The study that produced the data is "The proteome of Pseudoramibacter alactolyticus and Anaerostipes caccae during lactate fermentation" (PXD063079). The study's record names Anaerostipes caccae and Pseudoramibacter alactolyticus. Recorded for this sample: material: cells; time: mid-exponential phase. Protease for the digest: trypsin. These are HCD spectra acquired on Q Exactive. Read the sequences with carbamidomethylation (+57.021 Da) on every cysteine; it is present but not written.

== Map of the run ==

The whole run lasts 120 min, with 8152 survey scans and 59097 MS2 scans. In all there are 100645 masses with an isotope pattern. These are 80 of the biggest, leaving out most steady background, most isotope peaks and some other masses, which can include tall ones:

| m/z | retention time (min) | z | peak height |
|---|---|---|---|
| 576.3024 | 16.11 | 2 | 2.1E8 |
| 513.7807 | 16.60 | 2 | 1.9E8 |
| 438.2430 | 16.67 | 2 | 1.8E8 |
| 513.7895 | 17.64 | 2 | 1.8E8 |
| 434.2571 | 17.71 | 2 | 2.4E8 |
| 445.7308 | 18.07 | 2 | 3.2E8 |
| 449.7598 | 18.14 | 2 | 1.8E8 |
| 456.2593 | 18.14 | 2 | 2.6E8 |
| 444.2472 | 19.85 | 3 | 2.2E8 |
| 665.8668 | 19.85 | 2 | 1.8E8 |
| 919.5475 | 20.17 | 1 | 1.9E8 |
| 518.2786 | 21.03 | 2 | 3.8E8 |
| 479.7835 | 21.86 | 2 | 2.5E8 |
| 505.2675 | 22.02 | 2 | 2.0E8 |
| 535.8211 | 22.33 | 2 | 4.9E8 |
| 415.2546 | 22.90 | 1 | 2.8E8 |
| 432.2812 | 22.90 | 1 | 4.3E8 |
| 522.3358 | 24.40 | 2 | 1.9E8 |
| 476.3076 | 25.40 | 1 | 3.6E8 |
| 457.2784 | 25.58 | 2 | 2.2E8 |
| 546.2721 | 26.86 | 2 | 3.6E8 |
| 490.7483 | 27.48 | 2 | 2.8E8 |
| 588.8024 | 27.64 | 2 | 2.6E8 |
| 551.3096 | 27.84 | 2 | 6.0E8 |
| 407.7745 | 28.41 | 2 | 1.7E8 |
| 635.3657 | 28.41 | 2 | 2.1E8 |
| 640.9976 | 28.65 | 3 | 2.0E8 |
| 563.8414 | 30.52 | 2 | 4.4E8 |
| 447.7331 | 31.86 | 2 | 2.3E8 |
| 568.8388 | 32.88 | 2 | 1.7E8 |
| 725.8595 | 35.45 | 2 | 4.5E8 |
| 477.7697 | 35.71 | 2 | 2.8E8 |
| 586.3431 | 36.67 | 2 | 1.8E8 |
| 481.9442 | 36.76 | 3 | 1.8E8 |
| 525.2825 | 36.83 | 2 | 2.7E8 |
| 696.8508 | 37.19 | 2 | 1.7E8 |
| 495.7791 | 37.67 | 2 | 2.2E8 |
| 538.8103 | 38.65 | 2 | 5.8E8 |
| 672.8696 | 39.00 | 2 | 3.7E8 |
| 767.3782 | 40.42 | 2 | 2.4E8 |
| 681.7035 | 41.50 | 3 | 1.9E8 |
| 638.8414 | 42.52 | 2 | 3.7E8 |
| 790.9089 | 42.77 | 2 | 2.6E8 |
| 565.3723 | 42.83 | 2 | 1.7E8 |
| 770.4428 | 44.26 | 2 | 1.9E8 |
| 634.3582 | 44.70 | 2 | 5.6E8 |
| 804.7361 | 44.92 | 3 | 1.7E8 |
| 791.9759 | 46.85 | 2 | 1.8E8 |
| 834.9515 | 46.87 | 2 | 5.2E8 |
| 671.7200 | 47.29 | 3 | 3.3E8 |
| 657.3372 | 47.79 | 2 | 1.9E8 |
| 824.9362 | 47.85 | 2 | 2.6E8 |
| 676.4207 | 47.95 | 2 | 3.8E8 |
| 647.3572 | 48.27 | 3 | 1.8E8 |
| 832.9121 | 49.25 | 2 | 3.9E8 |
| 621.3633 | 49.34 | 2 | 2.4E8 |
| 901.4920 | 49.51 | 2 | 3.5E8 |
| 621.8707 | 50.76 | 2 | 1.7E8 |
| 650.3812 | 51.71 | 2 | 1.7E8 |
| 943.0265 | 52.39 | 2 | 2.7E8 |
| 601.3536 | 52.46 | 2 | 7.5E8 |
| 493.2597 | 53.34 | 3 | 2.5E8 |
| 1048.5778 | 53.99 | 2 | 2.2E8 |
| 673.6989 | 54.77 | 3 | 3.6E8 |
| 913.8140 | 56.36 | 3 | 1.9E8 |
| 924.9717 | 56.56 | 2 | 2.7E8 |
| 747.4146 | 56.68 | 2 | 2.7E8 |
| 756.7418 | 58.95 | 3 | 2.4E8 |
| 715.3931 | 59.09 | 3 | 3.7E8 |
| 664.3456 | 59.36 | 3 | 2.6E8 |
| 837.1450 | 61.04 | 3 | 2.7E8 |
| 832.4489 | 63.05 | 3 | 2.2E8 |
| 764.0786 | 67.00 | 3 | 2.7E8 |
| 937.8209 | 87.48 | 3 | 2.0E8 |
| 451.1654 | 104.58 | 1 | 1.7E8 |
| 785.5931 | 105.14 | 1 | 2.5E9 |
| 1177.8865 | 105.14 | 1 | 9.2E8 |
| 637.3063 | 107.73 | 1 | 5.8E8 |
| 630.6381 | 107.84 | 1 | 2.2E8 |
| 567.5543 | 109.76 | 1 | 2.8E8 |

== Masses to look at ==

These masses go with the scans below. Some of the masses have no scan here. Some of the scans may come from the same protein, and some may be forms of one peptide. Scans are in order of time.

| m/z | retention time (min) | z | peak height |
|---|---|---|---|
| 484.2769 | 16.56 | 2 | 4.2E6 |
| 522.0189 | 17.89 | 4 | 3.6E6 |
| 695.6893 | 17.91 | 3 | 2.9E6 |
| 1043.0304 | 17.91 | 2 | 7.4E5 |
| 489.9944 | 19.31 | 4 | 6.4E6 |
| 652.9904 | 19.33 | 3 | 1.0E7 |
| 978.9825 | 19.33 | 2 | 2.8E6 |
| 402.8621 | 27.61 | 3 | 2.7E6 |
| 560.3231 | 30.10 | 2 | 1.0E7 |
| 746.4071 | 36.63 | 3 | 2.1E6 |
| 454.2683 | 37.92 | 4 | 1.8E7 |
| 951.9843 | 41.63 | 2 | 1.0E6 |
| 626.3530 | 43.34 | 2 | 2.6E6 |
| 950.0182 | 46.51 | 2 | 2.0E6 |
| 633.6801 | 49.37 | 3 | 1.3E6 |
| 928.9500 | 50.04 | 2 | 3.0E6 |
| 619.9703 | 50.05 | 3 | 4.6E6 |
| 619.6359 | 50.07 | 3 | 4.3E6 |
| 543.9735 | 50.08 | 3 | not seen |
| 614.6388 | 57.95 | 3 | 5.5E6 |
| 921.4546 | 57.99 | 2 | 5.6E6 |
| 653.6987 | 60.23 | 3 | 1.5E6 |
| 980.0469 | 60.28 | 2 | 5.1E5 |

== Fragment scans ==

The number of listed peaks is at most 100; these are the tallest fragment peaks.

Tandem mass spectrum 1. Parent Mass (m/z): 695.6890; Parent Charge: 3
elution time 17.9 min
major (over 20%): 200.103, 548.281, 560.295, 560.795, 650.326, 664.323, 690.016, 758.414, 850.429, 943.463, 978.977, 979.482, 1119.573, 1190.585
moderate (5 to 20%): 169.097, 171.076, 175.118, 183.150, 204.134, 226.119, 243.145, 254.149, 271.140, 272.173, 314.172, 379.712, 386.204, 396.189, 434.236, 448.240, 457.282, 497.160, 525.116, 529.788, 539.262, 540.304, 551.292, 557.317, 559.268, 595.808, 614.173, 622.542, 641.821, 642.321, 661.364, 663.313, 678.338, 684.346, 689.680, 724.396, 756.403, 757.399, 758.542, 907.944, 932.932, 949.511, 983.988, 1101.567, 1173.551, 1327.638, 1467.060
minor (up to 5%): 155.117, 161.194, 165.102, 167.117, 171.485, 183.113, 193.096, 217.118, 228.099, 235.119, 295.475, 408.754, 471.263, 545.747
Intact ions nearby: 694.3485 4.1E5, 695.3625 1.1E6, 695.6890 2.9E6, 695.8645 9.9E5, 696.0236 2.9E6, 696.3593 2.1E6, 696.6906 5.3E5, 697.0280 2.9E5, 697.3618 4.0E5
Hits:
  KAADGEYRDIAHPINSATR (confidence 99%)
From: Putative septation protein SpoVG (spoVG, B0MG59, Anaerostipes caccae)
Interpreted peaks:
- y(3)-H2O++, 165.102
- y(1), 175.118
- b(2)-NH3, 183.113
- int HP, 235.119
- b(3)-NH3, 254.149
- y(7)++, 379.712
- b(4), 386.204
- y(4), 434.236
- y(8)++, 448.240
- y(10)++, 540.304
- y(5), 548.281
- y(6), 661.364
- b(12)++, 664.323
- parent-H2O+++, 689.680
- parent-NH3+++, 690.016
- y(13)++, 757.399
- y(7), 758.414
- y(15)++, 850.429
- y(16)++, 907.944
- y(17)++, 943.463
- y(18)++, 978.977
- y(18)++ isotope, 979.482
- b(11)-NH3, 1173.551
- b(11), 1190.585
- b(12), 1327.638

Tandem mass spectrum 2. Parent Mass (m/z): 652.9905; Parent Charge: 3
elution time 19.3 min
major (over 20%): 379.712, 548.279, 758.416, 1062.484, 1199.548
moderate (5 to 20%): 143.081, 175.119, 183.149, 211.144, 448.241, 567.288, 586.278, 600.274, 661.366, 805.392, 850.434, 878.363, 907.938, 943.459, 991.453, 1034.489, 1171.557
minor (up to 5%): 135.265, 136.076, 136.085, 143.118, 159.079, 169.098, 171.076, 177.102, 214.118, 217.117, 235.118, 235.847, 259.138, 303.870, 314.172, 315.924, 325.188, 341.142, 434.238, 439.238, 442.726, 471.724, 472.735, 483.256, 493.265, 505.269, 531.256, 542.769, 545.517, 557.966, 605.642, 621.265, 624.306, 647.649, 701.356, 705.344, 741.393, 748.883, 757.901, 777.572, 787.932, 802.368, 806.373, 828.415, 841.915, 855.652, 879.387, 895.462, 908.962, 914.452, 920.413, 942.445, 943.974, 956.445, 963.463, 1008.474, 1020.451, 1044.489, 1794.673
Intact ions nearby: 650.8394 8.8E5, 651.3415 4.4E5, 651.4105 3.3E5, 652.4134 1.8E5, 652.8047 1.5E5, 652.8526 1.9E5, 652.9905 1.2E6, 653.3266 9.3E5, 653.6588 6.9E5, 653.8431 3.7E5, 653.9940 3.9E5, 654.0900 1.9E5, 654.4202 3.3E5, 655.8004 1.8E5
Against scan 1, this peptide measures about 128.10 Da lighter. Shared peaks include scan 1's y(5), y(6), y(7), y(7)++, y(8)++, y(15)++, y(16)++ and y(17)++. Moved by the same mass, divided by the ion's charge: that scan's b(11) to 1062.484 (b(10) here), b(12) to 1199.548 (b(11) here), b(12)++ to 600.274 (b(11)++ here).
Hits:
  AADGEYRDIAHPINSATR (confidence 99%)
From: Putative septation protein SpoVG (spoVG, B0MG59, Anaerostipes caccae)
Interpreted peaks:
- immonium Y, 136.076
- b(2), 143.081
- y(1), 175.119
- int PI-CO, 183.149
- int PI, 211.144
- int HP, 235.118
- y(2)-NH3, 259.138
- int PIN, 325.188
- y(7)++, 379.712
- y(4), 434.238
- y(8)-H2O++, 439.238
- y(8)++, 448.241
- int PINSA, 483.256
- y(5)-NH3, 531.256
- y(5), 548.279
- y(15)+++, 567.288
- b(11)++, 600.274
- y(6), 661.366
- b(13)++, 705.344
- y(7)-NH3, 741.393
- y(13)-NH3++, 748.883
- y(7), 758.416
- y(15)-NH3++, 841.915
- y(15)++, 850.434
- b(8), 878.363
- y(8), 895.462
- y(16)++, 907.938
- y(17)++, 943.459
- b(9), 991.453
- a(10), 1034.489
- b(10)-H2O, 1044.489
- b(10), 1062.484
- a(11), 1171.557
- b(11), 1199.548

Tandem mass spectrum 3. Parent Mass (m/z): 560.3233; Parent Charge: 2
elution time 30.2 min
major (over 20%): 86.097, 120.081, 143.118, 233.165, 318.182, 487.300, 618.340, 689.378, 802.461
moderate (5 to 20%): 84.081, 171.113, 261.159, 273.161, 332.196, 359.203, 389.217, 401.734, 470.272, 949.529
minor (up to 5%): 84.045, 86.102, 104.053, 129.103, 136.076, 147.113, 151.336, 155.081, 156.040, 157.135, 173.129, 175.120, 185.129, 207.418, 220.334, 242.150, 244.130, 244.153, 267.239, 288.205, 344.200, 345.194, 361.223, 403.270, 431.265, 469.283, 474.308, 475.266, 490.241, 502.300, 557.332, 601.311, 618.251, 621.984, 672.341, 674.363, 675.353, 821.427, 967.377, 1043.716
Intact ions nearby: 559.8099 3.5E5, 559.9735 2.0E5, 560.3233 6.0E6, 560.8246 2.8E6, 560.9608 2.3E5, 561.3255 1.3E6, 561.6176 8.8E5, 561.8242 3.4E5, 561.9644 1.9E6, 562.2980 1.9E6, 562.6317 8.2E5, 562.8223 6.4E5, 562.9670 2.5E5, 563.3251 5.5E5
Hits:
  GLFIAMPSRK (confidence 99%)
From: Putative septation protein SpoVG (spoVG, B0MG59, Anaerostipes caccae)
Interpreted peaks:
- immonium K-NH3, 84.081
- immonium L/I, 86.097
- immonium M, 104.053
- immonium F, 120.081
- y(1)-H2O, 129.103
- a(2), 143.118
- y(1), 147.113
- int IA-CO, 157.135
- b(2), 171.113
- int IA, 185.129
- int LF-CO, 233.165
- int LF, 261.159
- b(3), 318.182
- int FIA, 332.196
- y(6)++, 345.194
- y(7)++, 401.734
- a(4), 403.270
- b(4), 431.265
- y(4)-NH3, 470.272
- a(5), 474.308
- y(8)++, 475.266
- y(4), 487.300
- b(5), 502.300
- y(5)-NH3, 601.311
- y(5), 618.340
- y(6), 689.378
- y(7), 802.461
- y(8), 949.529

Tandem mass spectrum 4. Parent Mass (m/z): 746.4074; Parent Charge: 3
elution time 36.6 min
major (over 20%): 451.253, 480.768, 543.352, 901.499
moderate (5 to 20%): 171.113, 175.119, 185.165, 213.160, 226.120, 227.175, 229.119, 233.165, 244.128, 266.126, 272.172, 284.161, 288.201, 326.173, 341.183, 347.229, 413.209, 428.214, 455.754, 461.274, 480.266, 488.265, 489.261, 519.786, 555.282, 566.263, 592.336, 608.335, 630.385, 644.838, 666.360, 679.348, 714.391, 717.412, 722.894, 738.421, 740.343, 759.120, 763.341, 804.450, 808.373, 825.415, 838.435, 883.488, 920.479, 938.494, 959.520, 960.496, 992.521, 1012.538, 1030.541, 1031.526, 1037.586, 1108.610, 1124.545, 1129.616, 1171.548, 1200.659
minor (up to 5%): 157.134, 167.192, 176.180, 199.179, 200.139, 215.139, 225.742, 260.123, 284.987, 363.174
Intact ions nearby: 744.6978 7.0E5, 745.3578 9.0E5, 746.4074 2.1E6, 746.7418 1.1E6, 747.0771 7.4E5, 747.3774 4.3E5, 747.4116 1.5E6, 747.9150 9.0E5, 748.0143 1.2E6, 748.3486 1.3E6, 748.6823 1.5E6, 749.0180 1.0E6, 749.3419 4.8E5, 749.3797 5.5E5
Hits:
  EKNPDIQIVAVEPSSSPVLSK (confidence 99%)
From: Cysteine synthase (cysK, B0ME27, Anaerostipes caccae)
Interpreted peaks:
- int VA, 171.113
- int IV-CO, 185.165
- int IV, 213.160
- y(4)-NH3++, 215.139
- b(4)-H2O++, 226.120
- int DI, 229.119
- int SPV, 284.161
- int PDI, 326.173
- y(3), 347.229
- b(7)++, 413.209
- y(9)++, 451.253
- y(5), 543.352
- int PSSSPV, 555.282
- b(5)-H2O, 566.263
- y(6), 630.385
- b(6)-H2O, 679.348
- y(7), 717.412
- y(8), 804.450
- b(7)-NH3, 808.373
- b(7), 825.415
- y(9)-H2O, 883.488
- y(9), 901.499
- b(8)-H2O, 920.479
- b(8), 938.494
- y(10)-H2O, 1012.538
- y(10), 1030.541
- b(10), 1108.610
- y(11), 1129.616
- y(12), 1200.659

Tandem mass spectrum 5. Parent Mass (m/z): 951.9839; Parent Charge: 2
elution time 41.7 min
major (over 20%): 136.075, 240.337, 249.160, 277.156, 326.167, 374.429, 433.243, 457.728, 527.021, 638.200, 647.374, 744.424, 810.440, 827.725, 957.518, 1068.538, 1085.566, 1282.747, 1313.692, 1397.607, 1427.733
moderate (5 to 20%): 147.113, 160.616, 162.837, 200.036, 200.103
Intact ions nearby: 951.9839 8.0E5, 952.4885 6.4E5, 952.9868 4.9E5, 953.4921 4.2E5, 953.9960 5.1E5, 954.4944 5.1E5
Hits:
  YIAQNDIQFYTINATK (confidence 99%)
From: Pyruvate:ferredoxin oxidoreductase (nifJ, E6MEU9, Pseudoramibacter alactolyticus)
Interpreted peaks:
- immonium Y, 136.075
- y(1), 147.113
- int AQ, 200.103
- a(2), 249.160
- b(2), 277.156
- y(4), 433.243
- y(6), 647.374
- y(7), 810.440
- y(8), 957.518
- y(9)-NH3, 1068.538
- y(9), 1085.566
- y(11), 1313.692
- y(12), 1427.733

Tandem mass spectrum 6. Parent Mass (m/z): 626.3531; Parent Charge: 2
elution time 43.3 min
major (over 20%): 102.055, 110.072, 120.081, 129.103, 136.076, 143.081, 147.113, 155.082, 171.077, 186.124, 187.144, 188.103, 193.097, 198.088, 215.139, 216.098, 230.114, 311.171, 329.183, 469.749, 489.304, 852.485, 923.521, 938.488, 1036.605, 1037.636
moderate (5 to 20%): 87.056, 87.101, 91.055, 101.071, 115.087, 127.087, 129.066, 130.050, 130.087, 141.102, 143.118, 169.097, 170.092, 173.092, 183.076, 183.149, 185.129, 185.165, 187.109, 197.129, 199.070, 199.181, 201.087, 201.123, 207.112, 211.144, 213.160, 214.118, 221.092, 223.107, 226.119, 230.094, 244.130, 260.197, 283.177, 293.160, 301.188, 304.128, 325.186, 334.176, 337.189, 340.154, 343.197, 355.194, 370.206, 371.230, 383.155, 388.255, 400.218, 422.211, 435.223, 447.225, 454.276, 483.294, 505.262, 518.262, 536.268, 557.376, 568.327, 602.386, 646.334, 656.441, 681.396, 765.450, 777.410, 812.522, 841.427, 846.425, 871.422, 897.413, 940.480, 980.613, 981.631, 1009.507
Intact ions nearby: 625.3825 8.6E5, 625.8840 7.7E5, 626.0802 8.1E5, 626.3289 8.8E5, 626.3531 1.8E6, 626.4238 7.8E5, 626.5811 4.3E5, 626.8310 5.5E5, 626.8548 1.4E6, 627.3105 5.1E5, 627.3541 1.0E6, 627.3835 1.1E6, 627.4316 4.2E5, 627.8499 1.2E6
Hits:
  NTIASYLTQIK (confidence 99%)
From: Pyruvate:ferredoxin oxidoreductase (nifJ, E6MEU9, Pseudoramibacter alactolyticus)
Interpreted peaks:
- a(1), 87.056
- immonium Q, 101.071
- y(1)-H2O, 129.103
- y(1)-NH3, 130.087
- immonium Y, 136.076
- y(1), 147.113
- a(2), 188.103
- b(2)-H2O, 198.088
- b(2)-NH3, 199.070
- b(2), 216.098
- y(2), 260.197
- a(3), 301.188
- b(3)-H2O, 311.171
- int LTQ-H2O, 325.186
- b(3), 329.183
- int LTQ, 343.197
- y(3)-NH3, 371.230
- y(3), 388.255
- b(4), 400.218
- int IASY, 435.223
- y(4), 489.304
- y(5), 602.386
- y(6), 765.450
- y(7), 852.485
- y(8), 923.521
- y(9), 1036.605

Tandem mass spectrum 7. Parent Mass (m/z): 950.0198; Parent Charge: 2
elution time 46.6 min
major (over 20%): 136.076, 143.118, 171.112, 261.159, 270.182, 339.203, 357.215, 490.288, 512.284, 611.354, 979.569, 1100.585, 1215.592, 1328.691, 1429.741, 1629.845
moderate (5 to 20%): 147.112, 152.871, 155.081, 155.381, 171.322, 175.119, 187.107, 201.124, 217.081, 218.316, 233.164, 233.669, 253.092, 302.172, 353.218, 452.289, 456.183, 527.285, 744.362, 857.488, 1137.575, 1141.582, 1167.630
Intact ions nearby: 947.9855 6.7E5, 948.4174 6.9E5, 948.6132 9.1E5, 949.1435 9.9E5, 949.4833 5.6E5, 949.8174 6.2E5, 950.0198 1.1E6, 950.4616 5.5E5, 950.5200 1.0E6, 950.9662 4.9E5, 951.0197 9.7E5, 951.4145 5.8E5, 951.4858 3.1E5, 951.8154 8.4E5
Hits:
  AVVSITIDNEFVVHDIK (confidence 99%)
From: Putative septation protein SpoVG (spoVG, B0MG59, Anaerostipes caccae)
Interpreted peaks:
- a(2), 143.118
- y(1), 147.112
- b(2), 171.112
- int VS, 187.107
- int SI, 201.124
- int HD, 253.092
- b(3), 270.182
- int SIT, 302.172
- b(4)-H2O, 339.203
- b(4), 357.215
- b(5)-H2O, 452.289
- y(4), 512.284
- y(5), 611.354
- y(7), 857.488
- y(9), 1100.585
- y(10), 1215.592
- y(11), 1328.691
- y(12), 1429.741
- y(14), 1629.845

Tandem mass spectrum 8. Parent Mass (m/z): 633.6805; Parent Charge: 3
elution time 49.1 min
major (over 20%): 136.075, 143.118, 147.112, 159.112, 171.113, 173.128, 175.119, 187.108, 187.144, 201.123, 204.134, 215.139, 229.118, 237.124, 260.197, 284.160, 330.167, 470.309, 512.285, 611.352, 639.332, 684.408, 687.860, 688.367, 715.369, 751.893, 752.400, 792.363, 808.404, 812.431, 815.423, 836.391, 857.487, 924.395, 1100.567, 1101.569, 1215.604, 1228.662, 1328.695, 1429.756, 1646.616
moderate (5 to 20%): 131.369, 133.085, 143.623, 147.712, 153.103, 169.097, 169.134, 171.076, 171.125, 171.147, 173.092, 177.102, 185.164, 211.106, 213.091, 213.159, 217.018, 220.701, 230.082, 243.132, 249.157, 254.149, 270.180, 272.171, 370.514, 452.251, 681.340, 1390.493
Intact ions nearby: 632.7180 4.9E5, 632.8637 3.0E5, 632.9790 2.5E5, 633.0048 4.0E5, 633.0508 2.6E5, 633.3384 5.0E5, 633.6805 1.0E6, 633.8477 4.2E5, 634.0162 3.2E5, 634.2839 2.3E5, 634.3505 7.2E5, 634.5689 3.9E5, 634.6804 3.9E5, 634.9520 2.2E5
The same neutral mass as scan 7, at another charge, but 2 min later. The peaks in common include that scan's y(1), y(4), y(5), y(7), y(9), y(10), y(11) and y(12).
Hits:
  AVVSITIDNEFVVHDIK (confidence 99%)
From: Putative septation protein SpoVG (spoVG, B0MG59, Anaerostipes caccae)
Interpreted peaks:
- a(2), 143.118
- y(1), 147.112
- b(2)-H2O, 153.103
- b(2), 171.113
- y(2), 260.197
- b(3), 270.180
- int TID, 330.167
- y(4), 512.285
- y(5), 611.352
- y(12)++, 715.369
- y(14)++, 815.423
- y(7), 857.487
- y(9), 1100.567
- y(9) isotope, 1101.569
- y(10), 1215.604
- y(11), 1328.695
- y(12), 1429.756

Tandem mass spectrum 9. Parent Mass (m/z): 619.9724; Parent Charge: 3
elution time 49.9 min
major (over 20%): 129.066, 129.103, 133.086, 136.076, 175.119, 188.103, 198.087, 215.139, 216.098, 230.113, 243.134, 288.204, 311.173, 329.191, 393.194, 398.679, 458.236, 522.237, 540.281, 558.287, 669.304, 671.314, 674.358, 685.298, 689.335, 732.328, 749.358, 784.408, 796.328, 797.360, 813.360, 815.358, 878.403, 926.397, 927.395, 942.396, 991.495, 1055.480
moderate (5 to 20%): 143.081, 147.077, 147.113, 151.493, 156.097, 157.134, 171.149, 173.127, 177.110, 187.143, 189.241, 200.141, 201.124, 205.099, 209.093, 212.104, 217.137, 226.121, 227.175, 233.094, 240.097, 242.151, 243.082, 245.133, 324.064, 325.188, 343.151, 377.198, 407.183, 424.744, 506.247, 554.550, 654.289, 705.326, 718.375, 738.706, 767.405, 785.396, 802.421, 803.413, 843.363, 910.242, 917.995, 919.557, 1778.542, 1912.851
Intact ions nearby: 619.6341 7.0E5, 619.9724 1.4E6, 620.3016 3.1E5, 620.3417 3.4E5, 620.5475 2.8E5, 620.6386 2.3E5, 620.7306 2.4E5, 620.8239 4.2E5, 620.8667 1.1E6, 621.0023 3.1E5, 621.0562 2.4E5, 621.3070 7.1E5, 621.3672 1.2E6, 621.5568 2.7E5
Hits:
  NTIQTMILEQYEAM(+15.99)R as its M+1 isotope (confidence 99%)
From: Putative septation protein SpoVG (spoVG, B0MG59, Anaerostipes caccae)
Interpreted peaks:
- immonium Y, 136.076
- y(1), 175.119
- a(2), 188.103
- b(2)-H2O, 198.087
- b(2), 216.098
- b(3)-H2O, 311.173
- y(5)++, 343.151
- y(3), 393.194
- y(6)++, 407.183
- y(4)-CH4SO, 458.236
- y(4), 522.237
- b(5)-H2O, 540.281
- b(5), 558.287
- b(6)-H2O, 671.314
- y(5), 685.298
- b(6), 689.335
- y(6)-CH4SO, 749.358
- b(7)-H2O, 784.408
- b(7)-NH3, 785.396
- y(6)-NH3, 796.328
- b(7), 802.421
- y(6), 813.360
- y(7)-CH4SO, 878.403
- y(7), 942.396
- y(8), 1055.480

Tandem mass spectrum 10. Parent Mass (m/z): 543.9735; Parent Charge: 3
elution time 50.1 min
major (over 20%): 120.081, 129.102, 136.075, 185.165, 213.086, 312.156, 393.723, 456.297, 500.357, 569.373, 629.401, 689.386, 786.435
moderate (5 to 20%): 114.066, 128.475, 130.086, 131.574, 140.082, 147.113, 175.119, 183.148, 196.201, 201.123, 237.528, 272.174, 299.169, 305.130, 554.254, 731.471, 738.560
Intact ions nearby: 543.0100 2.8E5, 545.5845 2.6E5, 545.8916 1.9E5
Hits:
  IQGIGAGFVPDVLNTK as its M+1 isotope (confidence 85%)
  anything else (confidence 15%)
From: Cysteine synthase (cysK, B0ME27, Anaerostipes caccae)
Interpreted peaks:
- immonium F, 120.081
- y(1)-H2O, 129.102
- y(1)-NH3, 130.086
- y(1), 147.113
- b(3), 299.169
- int VPD, 312.156
- y(7)++, 393.723
- y(6), 689.386
- y(7), 786.435

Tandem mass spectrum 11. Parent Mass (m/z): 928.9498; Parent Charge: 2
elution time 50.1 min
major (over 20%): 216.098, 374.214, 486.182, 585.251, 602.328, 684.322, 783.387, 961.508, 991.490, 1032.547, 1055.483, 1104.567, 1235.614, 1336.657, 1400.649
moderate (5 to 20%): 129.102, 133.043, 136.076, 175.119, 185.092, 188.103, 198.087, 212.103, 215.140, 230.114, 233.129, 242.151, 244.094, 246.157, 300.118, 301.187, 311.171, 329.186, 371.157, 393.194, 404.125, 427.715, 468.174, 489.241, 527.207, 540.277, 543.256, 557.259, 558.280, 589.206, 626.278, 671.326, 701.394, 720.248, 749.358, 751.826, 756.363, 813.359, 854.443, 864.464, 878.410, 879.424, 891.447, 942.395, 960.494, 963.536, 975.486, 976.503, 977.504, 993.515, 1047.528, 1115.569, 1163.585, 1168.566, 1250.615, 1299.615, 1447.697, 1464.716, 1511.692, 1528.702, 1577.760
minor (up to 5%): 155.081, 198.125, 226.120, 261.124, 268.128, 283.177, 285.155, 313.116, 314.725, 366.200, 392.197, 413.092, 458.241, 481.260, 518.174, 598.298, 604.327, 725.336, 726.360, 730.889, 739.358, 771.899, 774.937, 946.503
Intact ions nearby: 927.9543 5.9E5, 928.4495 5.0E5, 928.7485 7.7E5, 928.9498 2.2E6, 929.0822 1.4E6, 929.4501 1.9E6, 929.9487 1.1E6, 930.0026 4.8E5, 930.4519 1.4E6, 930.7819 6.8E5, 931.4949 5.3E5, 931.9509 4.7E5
Hits:
  NTIQTMILEQYEAM(+15.99)R (confidence 99%)
From: Putative septation protein SpoVG (spoVG, B0MG59, Anaerostipes caccae)
Interpreted peaks:
- immonium Y, 136.076
- y(1), 175.119
- a(2), 188.103
- b(2)-H2O, 198.087
- b(2), 216.098
- a(3), 301.187
- b(3)-H2O, 311.171
- b(3), 329.186
- y(3), 393.194
- b(5)-H2O, 540.277
- b(5), 558.280
- b(6)-H2O, 671.326
- y(6)-CH4SO, 749.358
- y(6), 813.359
- y(7), 942.395
- y(8)-CH4SO, 991.490
- y(8), 1055.483
- y(9)-CH4SO, 1104.567
- y(9), 1168.566
- y(10)-CH4SO, 1235.614
- y(10), 1299.615
- y(11)-CH4SO, 1336.657
- y(11), 1400.649
- b(12)-NH3, 1447.697
- b(12), 1464.716
- y(12)-NH3, 1511.692
- y(12), 1528.702

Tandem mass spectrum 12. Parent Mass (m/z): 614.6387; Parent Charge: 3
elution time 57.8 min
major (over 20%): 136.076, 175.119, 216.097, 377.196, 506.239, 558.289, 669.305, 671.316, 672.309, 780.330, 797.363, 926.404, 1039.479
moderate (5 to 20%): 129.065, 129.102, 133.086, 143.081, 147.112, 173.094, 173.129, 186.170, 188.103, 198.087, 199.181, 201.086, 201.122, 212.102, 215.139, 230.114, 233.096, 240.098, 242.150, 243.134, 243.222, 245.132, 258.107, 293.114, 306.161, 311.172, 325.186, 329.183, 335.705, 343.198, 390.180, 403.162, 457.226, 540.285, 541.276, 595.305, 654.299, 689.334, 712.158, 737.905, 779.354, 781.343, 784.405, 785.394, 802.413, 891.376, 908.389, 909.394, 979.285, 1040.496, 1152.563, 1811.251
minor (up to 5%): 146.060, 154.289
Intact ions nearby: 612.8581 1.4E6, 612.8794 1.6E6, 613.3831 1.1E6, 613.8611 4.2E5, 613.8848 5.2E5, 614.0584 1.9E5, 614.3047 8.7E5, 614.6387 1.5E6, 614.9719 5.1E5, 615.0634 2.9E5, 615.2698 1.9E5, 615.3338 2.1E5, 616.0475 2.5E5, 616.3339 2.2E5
Hits:
  NTIQTMILEQYEAMR as its M+1 isotope (confidence 99%)
From: Putative septation protein SpoVG (spoVG, B0MG59, Anaerostipes caccae)
Interpreted peaks:
- immonium Y, 136.076
- int EA-CO, 173.094
- y(1), 175.119
- a(2), 188.103
- b(2)-H2O, 198.087
- int EA, 201.086
- int QT-H2O, 212.102
- int TI, 215.139
- b(2), 216.097
- int QT, 230.114
- int TM, 233.096
- int EQ-H2O, 240.098
- int IQ, 242.150
- int LE, 243.134
- int MI, 245.132
- int EQ, 258.107
- int YE, 293.114
- y(2), 306.161
- b(3)-H2O, 311.172
- int TIQ-H2O, 325.186
- b(3), 329.183
- int TIQ, 343.198
- y(3), 377.196
- y(6)-H2O++, 390.180
- y(4), 506.239
- b(5)-H2O, 540.285
- b(5), 558.289
- y(5), 669.305
- b(6)-H2O, 671.316
- b(6)-NH3, 672.309
- b(6), 689.334
- y(6)-H2O, 779.354
- y(6)-NH3, 780.330
- b(7)-H2O, 784.405
- b(7)-NH3, 785.394
- y(6), 797.363
- b(7), 802.413
- y(7)-H2O, 908.389
- y(7)-H2O isotope, 909.394
- y(7), 926.404
- y(8), 1039.479
- y(9), 1152.563

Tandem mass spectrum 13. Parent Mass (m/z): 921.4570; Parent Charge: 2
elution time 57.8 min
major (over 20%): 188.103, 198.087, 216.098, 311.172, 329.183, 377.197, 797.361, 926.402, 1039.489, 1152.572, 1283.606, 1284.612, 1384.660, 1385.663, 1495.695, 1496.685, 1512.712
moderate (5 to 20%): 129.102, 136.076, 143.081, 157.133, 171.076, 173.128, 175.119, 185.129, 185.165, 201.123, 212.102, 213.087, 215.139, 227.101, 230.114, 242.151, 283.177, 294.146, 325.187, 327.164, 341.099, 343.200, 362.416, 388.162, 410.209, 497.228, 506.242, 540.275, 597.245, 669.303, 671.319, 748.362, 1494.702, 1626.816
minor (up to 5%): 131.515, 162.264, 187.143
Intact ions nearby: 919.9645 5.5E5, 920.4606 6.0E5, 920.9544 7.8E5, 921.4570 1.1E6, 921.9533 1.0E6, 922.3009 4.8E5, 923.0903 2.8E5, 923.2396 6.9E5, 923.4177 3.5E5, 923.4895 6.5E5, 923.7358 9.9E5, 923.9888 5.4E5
Hits:
  NTIQTMILEQYEAMR as its M+1 isotope (confidence 99%)
From: Putative septation protein SpoVG (spoVG, B0MG59, Anaerostipes caccae)
Interpreted peaks:
- immonium Y, 136.076
- y(1), 175.119
- int TI-CO, 187.143
- a(2), 188.103
- b(2)-H2O, 198.087
- int QT-H2O, 212.102
- int TI, 215.139
- b(2), 216.098
- int QT, 230.114
- int IQ, 242.151
- b(3)-H2O, 311.172
- int TIQ-H2O, 325.187
- b(3), 329.183
- int TIQ, 343.200
- y(3), 377.197
- y(4), 506.242
- b(5)-H2O, 540.275
- y(5), 669.303
- b(6)-H2O, 671.319
- y(6), 797.361
- y(7), 926.402
- y(8), 1039.489
- y(9), 1152.572
- y(10), 1283.606
- y(10) isotope, 1284.612
- y(11), 1384.660
- y(11) isotope, 1385.663
- y(12)-H2O, 1494.702
- y(12)-NH3, 1495.695
- y(12), 1512.712

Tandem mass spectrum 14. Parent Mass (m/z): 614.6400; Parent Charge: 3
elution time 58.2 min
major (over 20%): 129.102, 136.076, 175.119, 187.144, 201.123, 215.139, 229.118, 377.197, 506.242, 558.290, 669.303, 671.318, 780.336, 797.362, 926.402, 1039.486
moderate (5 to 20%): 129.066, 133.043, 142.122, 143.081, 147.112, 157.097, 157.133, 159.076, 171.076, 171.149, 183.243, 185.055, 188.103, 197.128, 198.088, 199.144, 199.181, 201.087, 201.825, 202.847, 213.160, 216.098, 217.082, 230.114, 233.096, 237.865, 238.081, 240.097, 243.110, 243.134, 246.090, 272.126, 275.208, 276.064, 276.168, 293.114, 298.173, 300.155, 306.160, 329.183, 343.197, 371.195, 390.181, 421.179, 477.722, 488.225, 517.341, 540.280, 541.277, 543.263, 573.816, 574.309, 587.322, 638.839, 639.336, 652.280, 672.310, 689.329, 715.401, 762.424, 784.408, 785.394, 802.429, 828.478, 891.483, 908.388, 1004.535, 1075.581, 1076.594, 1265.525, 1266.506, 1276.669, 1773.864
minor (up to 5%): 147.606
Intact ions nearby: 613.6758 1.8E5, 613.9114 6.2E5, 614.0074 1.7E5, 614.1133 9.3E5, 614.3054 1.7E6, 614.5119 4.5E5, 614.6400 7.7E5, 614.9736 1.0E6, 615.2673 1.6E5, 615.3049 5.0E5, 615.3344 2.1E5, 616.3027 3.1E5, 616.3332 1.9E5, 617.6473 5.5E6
Hits:
  NTIQTMILEQYEAMR as its M+1 isotope (confidence 99%)
From: Putative septation protein SpoVG (spoVG, B0MG59, Anaerostipes caccae)
Interpreted peaks:
- immonium Y, 136.076
- y(1), 175.119
- int TI-CO, 187.144
- a(2), 188.103
- int TI-H2O, 197.128
- b(2)-H2O, 198.088
- int EA, 201.087
- int TI, 215.139
- b(2), 216.098
- int QT, 230.114
- int TM, 233.096
- int LE, 243.134
- int YE, 293.114
- y(2), 306.160
- b(3), 329.183
- int TIQ, 343.197
- int LEQ, 371.195
- y(3), 377.197
- y(6)-H2O++, 390.181
- y(4)-H2O, 488.225
- y(4), 506.242
- b(5)-H2O, 540.280
- b(5), 558.290
- y(5)-NH3, 652.280
- y(5), 669.303
- b(6)-H2O, 671.318
- b(6)-NH3, 672.310
- b(6), 689.329
- y(6)-NH3, 780.336
- b(7)-H2O, 784.408
- b(7)-NH3, 785.394
- y(6), 797.362
- y(7)-H2O, 908.388
- y(7), 926.402
- y(8), 1039.486

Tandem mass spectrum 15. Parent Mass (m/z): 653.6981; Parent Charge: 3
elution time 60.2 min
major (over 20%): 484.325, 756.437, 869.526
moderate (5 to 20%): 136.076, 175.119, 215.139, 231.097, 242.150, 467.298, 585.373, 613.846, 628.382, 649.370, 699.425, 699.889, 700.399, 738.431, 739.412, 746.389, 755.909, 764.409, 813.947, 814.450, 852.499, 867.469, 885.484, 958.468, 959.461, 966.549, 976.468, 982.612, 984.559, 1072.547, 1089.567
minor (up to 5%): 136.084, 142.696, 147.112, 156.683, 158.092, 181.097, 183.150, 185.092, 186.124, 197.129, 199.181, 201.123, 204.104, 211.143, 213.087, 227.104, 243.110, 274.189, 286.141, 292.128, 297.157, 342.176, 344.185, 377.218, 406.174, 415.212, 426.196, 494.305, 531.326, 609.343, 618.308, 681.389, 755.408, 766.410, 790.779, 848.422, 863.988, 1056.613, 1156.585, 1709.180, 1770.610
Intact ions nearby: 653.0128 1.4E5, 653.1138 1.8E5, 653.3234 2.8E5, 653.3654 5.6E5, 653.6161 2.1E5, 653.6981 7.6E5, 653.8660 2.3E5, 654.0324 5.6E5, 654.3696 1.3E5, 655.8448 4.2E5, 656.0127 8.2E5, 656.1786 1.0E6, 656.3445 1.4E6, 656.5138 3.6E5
Hits:
  AGIYQNVTELIGNTPLVR as its M+1 isotope (confidence 99%)
From: Cysteine synthase (cysK, B0ME27, Anaerostipes caccae)
Interpreted peaks:
- immonium Y, 136.076
- y(1)-NH3, 158.092
- y(1), 175.119
- int PL-CO, 183.150
- int VT, 201.123
- int PL, 211.143
- int TE-H2O, 213.087
- int TE, 231.097
- b(3), 242.150
- int QN, 243.110
- y(2), 274.189
- int YQ, 292.128
- int QNV, 342.176
- int TEL, 344.185
- int YQN, 406.174
- y(4)-NH3, 467.298
- y(4), 484.325
- y(5), 585.373
- y(6), 699.425
- y(7)-H2O, 738.431
- y(7)-NH3, 739.412
- b(7), 746.389
- y(7), 756.437
- y(8)-NH3, 852.499
- y(8), 869.526
- b(9)-H2O, 958.468
- b(9)-NH3, 959.461
- b(9), 976.468
- y(9), 982.612
- b(10)-NH3, 1072.547
- b(10), 1089.567

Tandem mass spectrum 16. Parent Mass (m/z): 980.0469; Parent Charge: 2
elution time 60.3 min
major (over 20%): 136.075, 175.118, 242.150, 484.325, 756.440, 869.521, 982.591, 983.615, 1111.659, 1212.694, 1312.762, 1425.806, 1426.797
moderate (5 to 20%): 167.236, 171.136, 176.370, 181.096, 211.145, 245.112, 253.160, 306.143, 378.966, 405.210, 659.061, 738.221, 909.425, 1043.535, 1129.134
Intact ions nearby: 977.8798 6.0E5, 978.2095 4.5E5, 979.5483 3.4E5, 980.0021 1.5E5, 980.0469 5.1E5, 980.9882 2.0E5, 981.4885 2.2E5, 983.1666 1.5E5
Hits:
  AGIYQNVTELIGNTPLVR as its M+1 isotope (confidence 98%)
From: Cysteine synthase (cysK, B0ME27, Anaerostipes caccae)
Interpreted peaks:
- immonium Y, 136.075
- y(1), 175.118
- int PL, 211.145
- b(3), 242.150
- b(4), 405.210
- y(4), 484.325
- y(7), 756.440
- y(8), 869.521
- y(9), 982.591
- y(10), 1111.659
- y(11), 1212.694
- y(13), 1425.806

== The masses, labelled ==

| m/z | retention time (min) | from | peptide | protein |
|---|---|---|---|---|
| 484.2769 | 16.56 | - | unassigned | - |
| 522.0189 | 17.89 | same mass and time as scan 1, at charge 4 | KAADGEYRDIAHPINSATR | spoVG |
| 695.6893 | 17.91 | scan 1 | KAADGEYRDIAHPINSATR | spoVG |
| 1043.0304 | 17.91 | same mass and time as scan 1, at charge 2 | KAADGEYRDIAHPINSATR | spoVG |
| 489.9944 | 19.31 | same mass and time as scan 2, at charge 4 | AADGEYRDIAHPINSATR | spoVG |
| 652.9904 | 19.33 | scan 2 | AADGEYRDIAHPINSATR | spoVG |
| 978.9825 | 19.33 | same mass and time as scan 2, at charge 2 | AADGEYRDIAHPINSATR | spoVG |
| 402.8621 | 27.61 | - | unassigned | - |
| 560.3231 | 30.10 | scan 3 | GLFIAMPSRK | spoVG |
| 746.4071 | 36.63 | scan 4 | EKNPDIQIVAVEPSSSPVLSK | cysK |
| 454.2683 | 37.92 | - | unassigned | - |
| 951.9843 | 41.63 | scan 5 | YIAQNDIQFYTINATK | nifJ |
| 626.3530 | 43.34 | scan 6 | NTIASYLTQIK | nifJ |
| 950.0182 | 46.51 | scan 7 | AVVSITIDNEFVVHDIK | spoVG |
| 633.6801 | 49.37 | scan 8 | AVVSITIDNEFVVHDIK | spoVG |
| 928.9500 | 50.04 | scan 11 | NTIQTMILEQYEAM(+15.99)R | spoVG |
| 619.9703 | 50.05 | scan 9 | NTIQTMILEQYEAM(+15.99)R as its M+1 isotope | spoVG |
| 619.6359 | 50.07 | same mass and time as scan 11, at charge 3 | NTIQTMILEQYEAM(+15.99)R | spoVG |
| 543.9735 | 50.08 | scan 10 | IQGIGAGFVPDVLNTK as its M+1 isotope | cysK |
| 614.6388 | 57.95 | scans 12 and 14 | NTIQTMILEQYEAMR as its M+1 isotope | spoVG |
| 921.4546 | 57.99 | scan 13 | NTIQTMILEQYEAMR as its M+1 isotope | spoVG |
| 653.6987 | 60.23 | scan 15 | AGIYQNVTELIGNTPLVR as its M+1 isotope | cysK |
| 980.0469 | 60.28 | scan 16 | AGIYQNVTELIGNTPLVR as its M+1 isotope | cysK |

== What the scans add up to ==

- Scans 1, 2, 3, 7, 8, 9, 11, 12, 13 and 14: 5 peptides of Putative septation protein SpoVG (spoVG, B0MG59, Anaerostipes caccae). These scans cover residues 19-35 and 42-84 of its 98 residues.
- Scans 4, 10, 15 and 16: 3 peptides of Cysteine synthase (cysK, B0ME27, Anaerostipes caccae). These scans cover residues 2-19, 195-215 and 223-238 of its 309 residues.
- Scans 5 and 6: 2 peptides of Pyruvate:ferredoxin oxidoreductase (nifJ, E6MEU9, Pseudoramibacter alactolyticus). These scans cover residues 536-551 and 894-904 of its 1175 residues.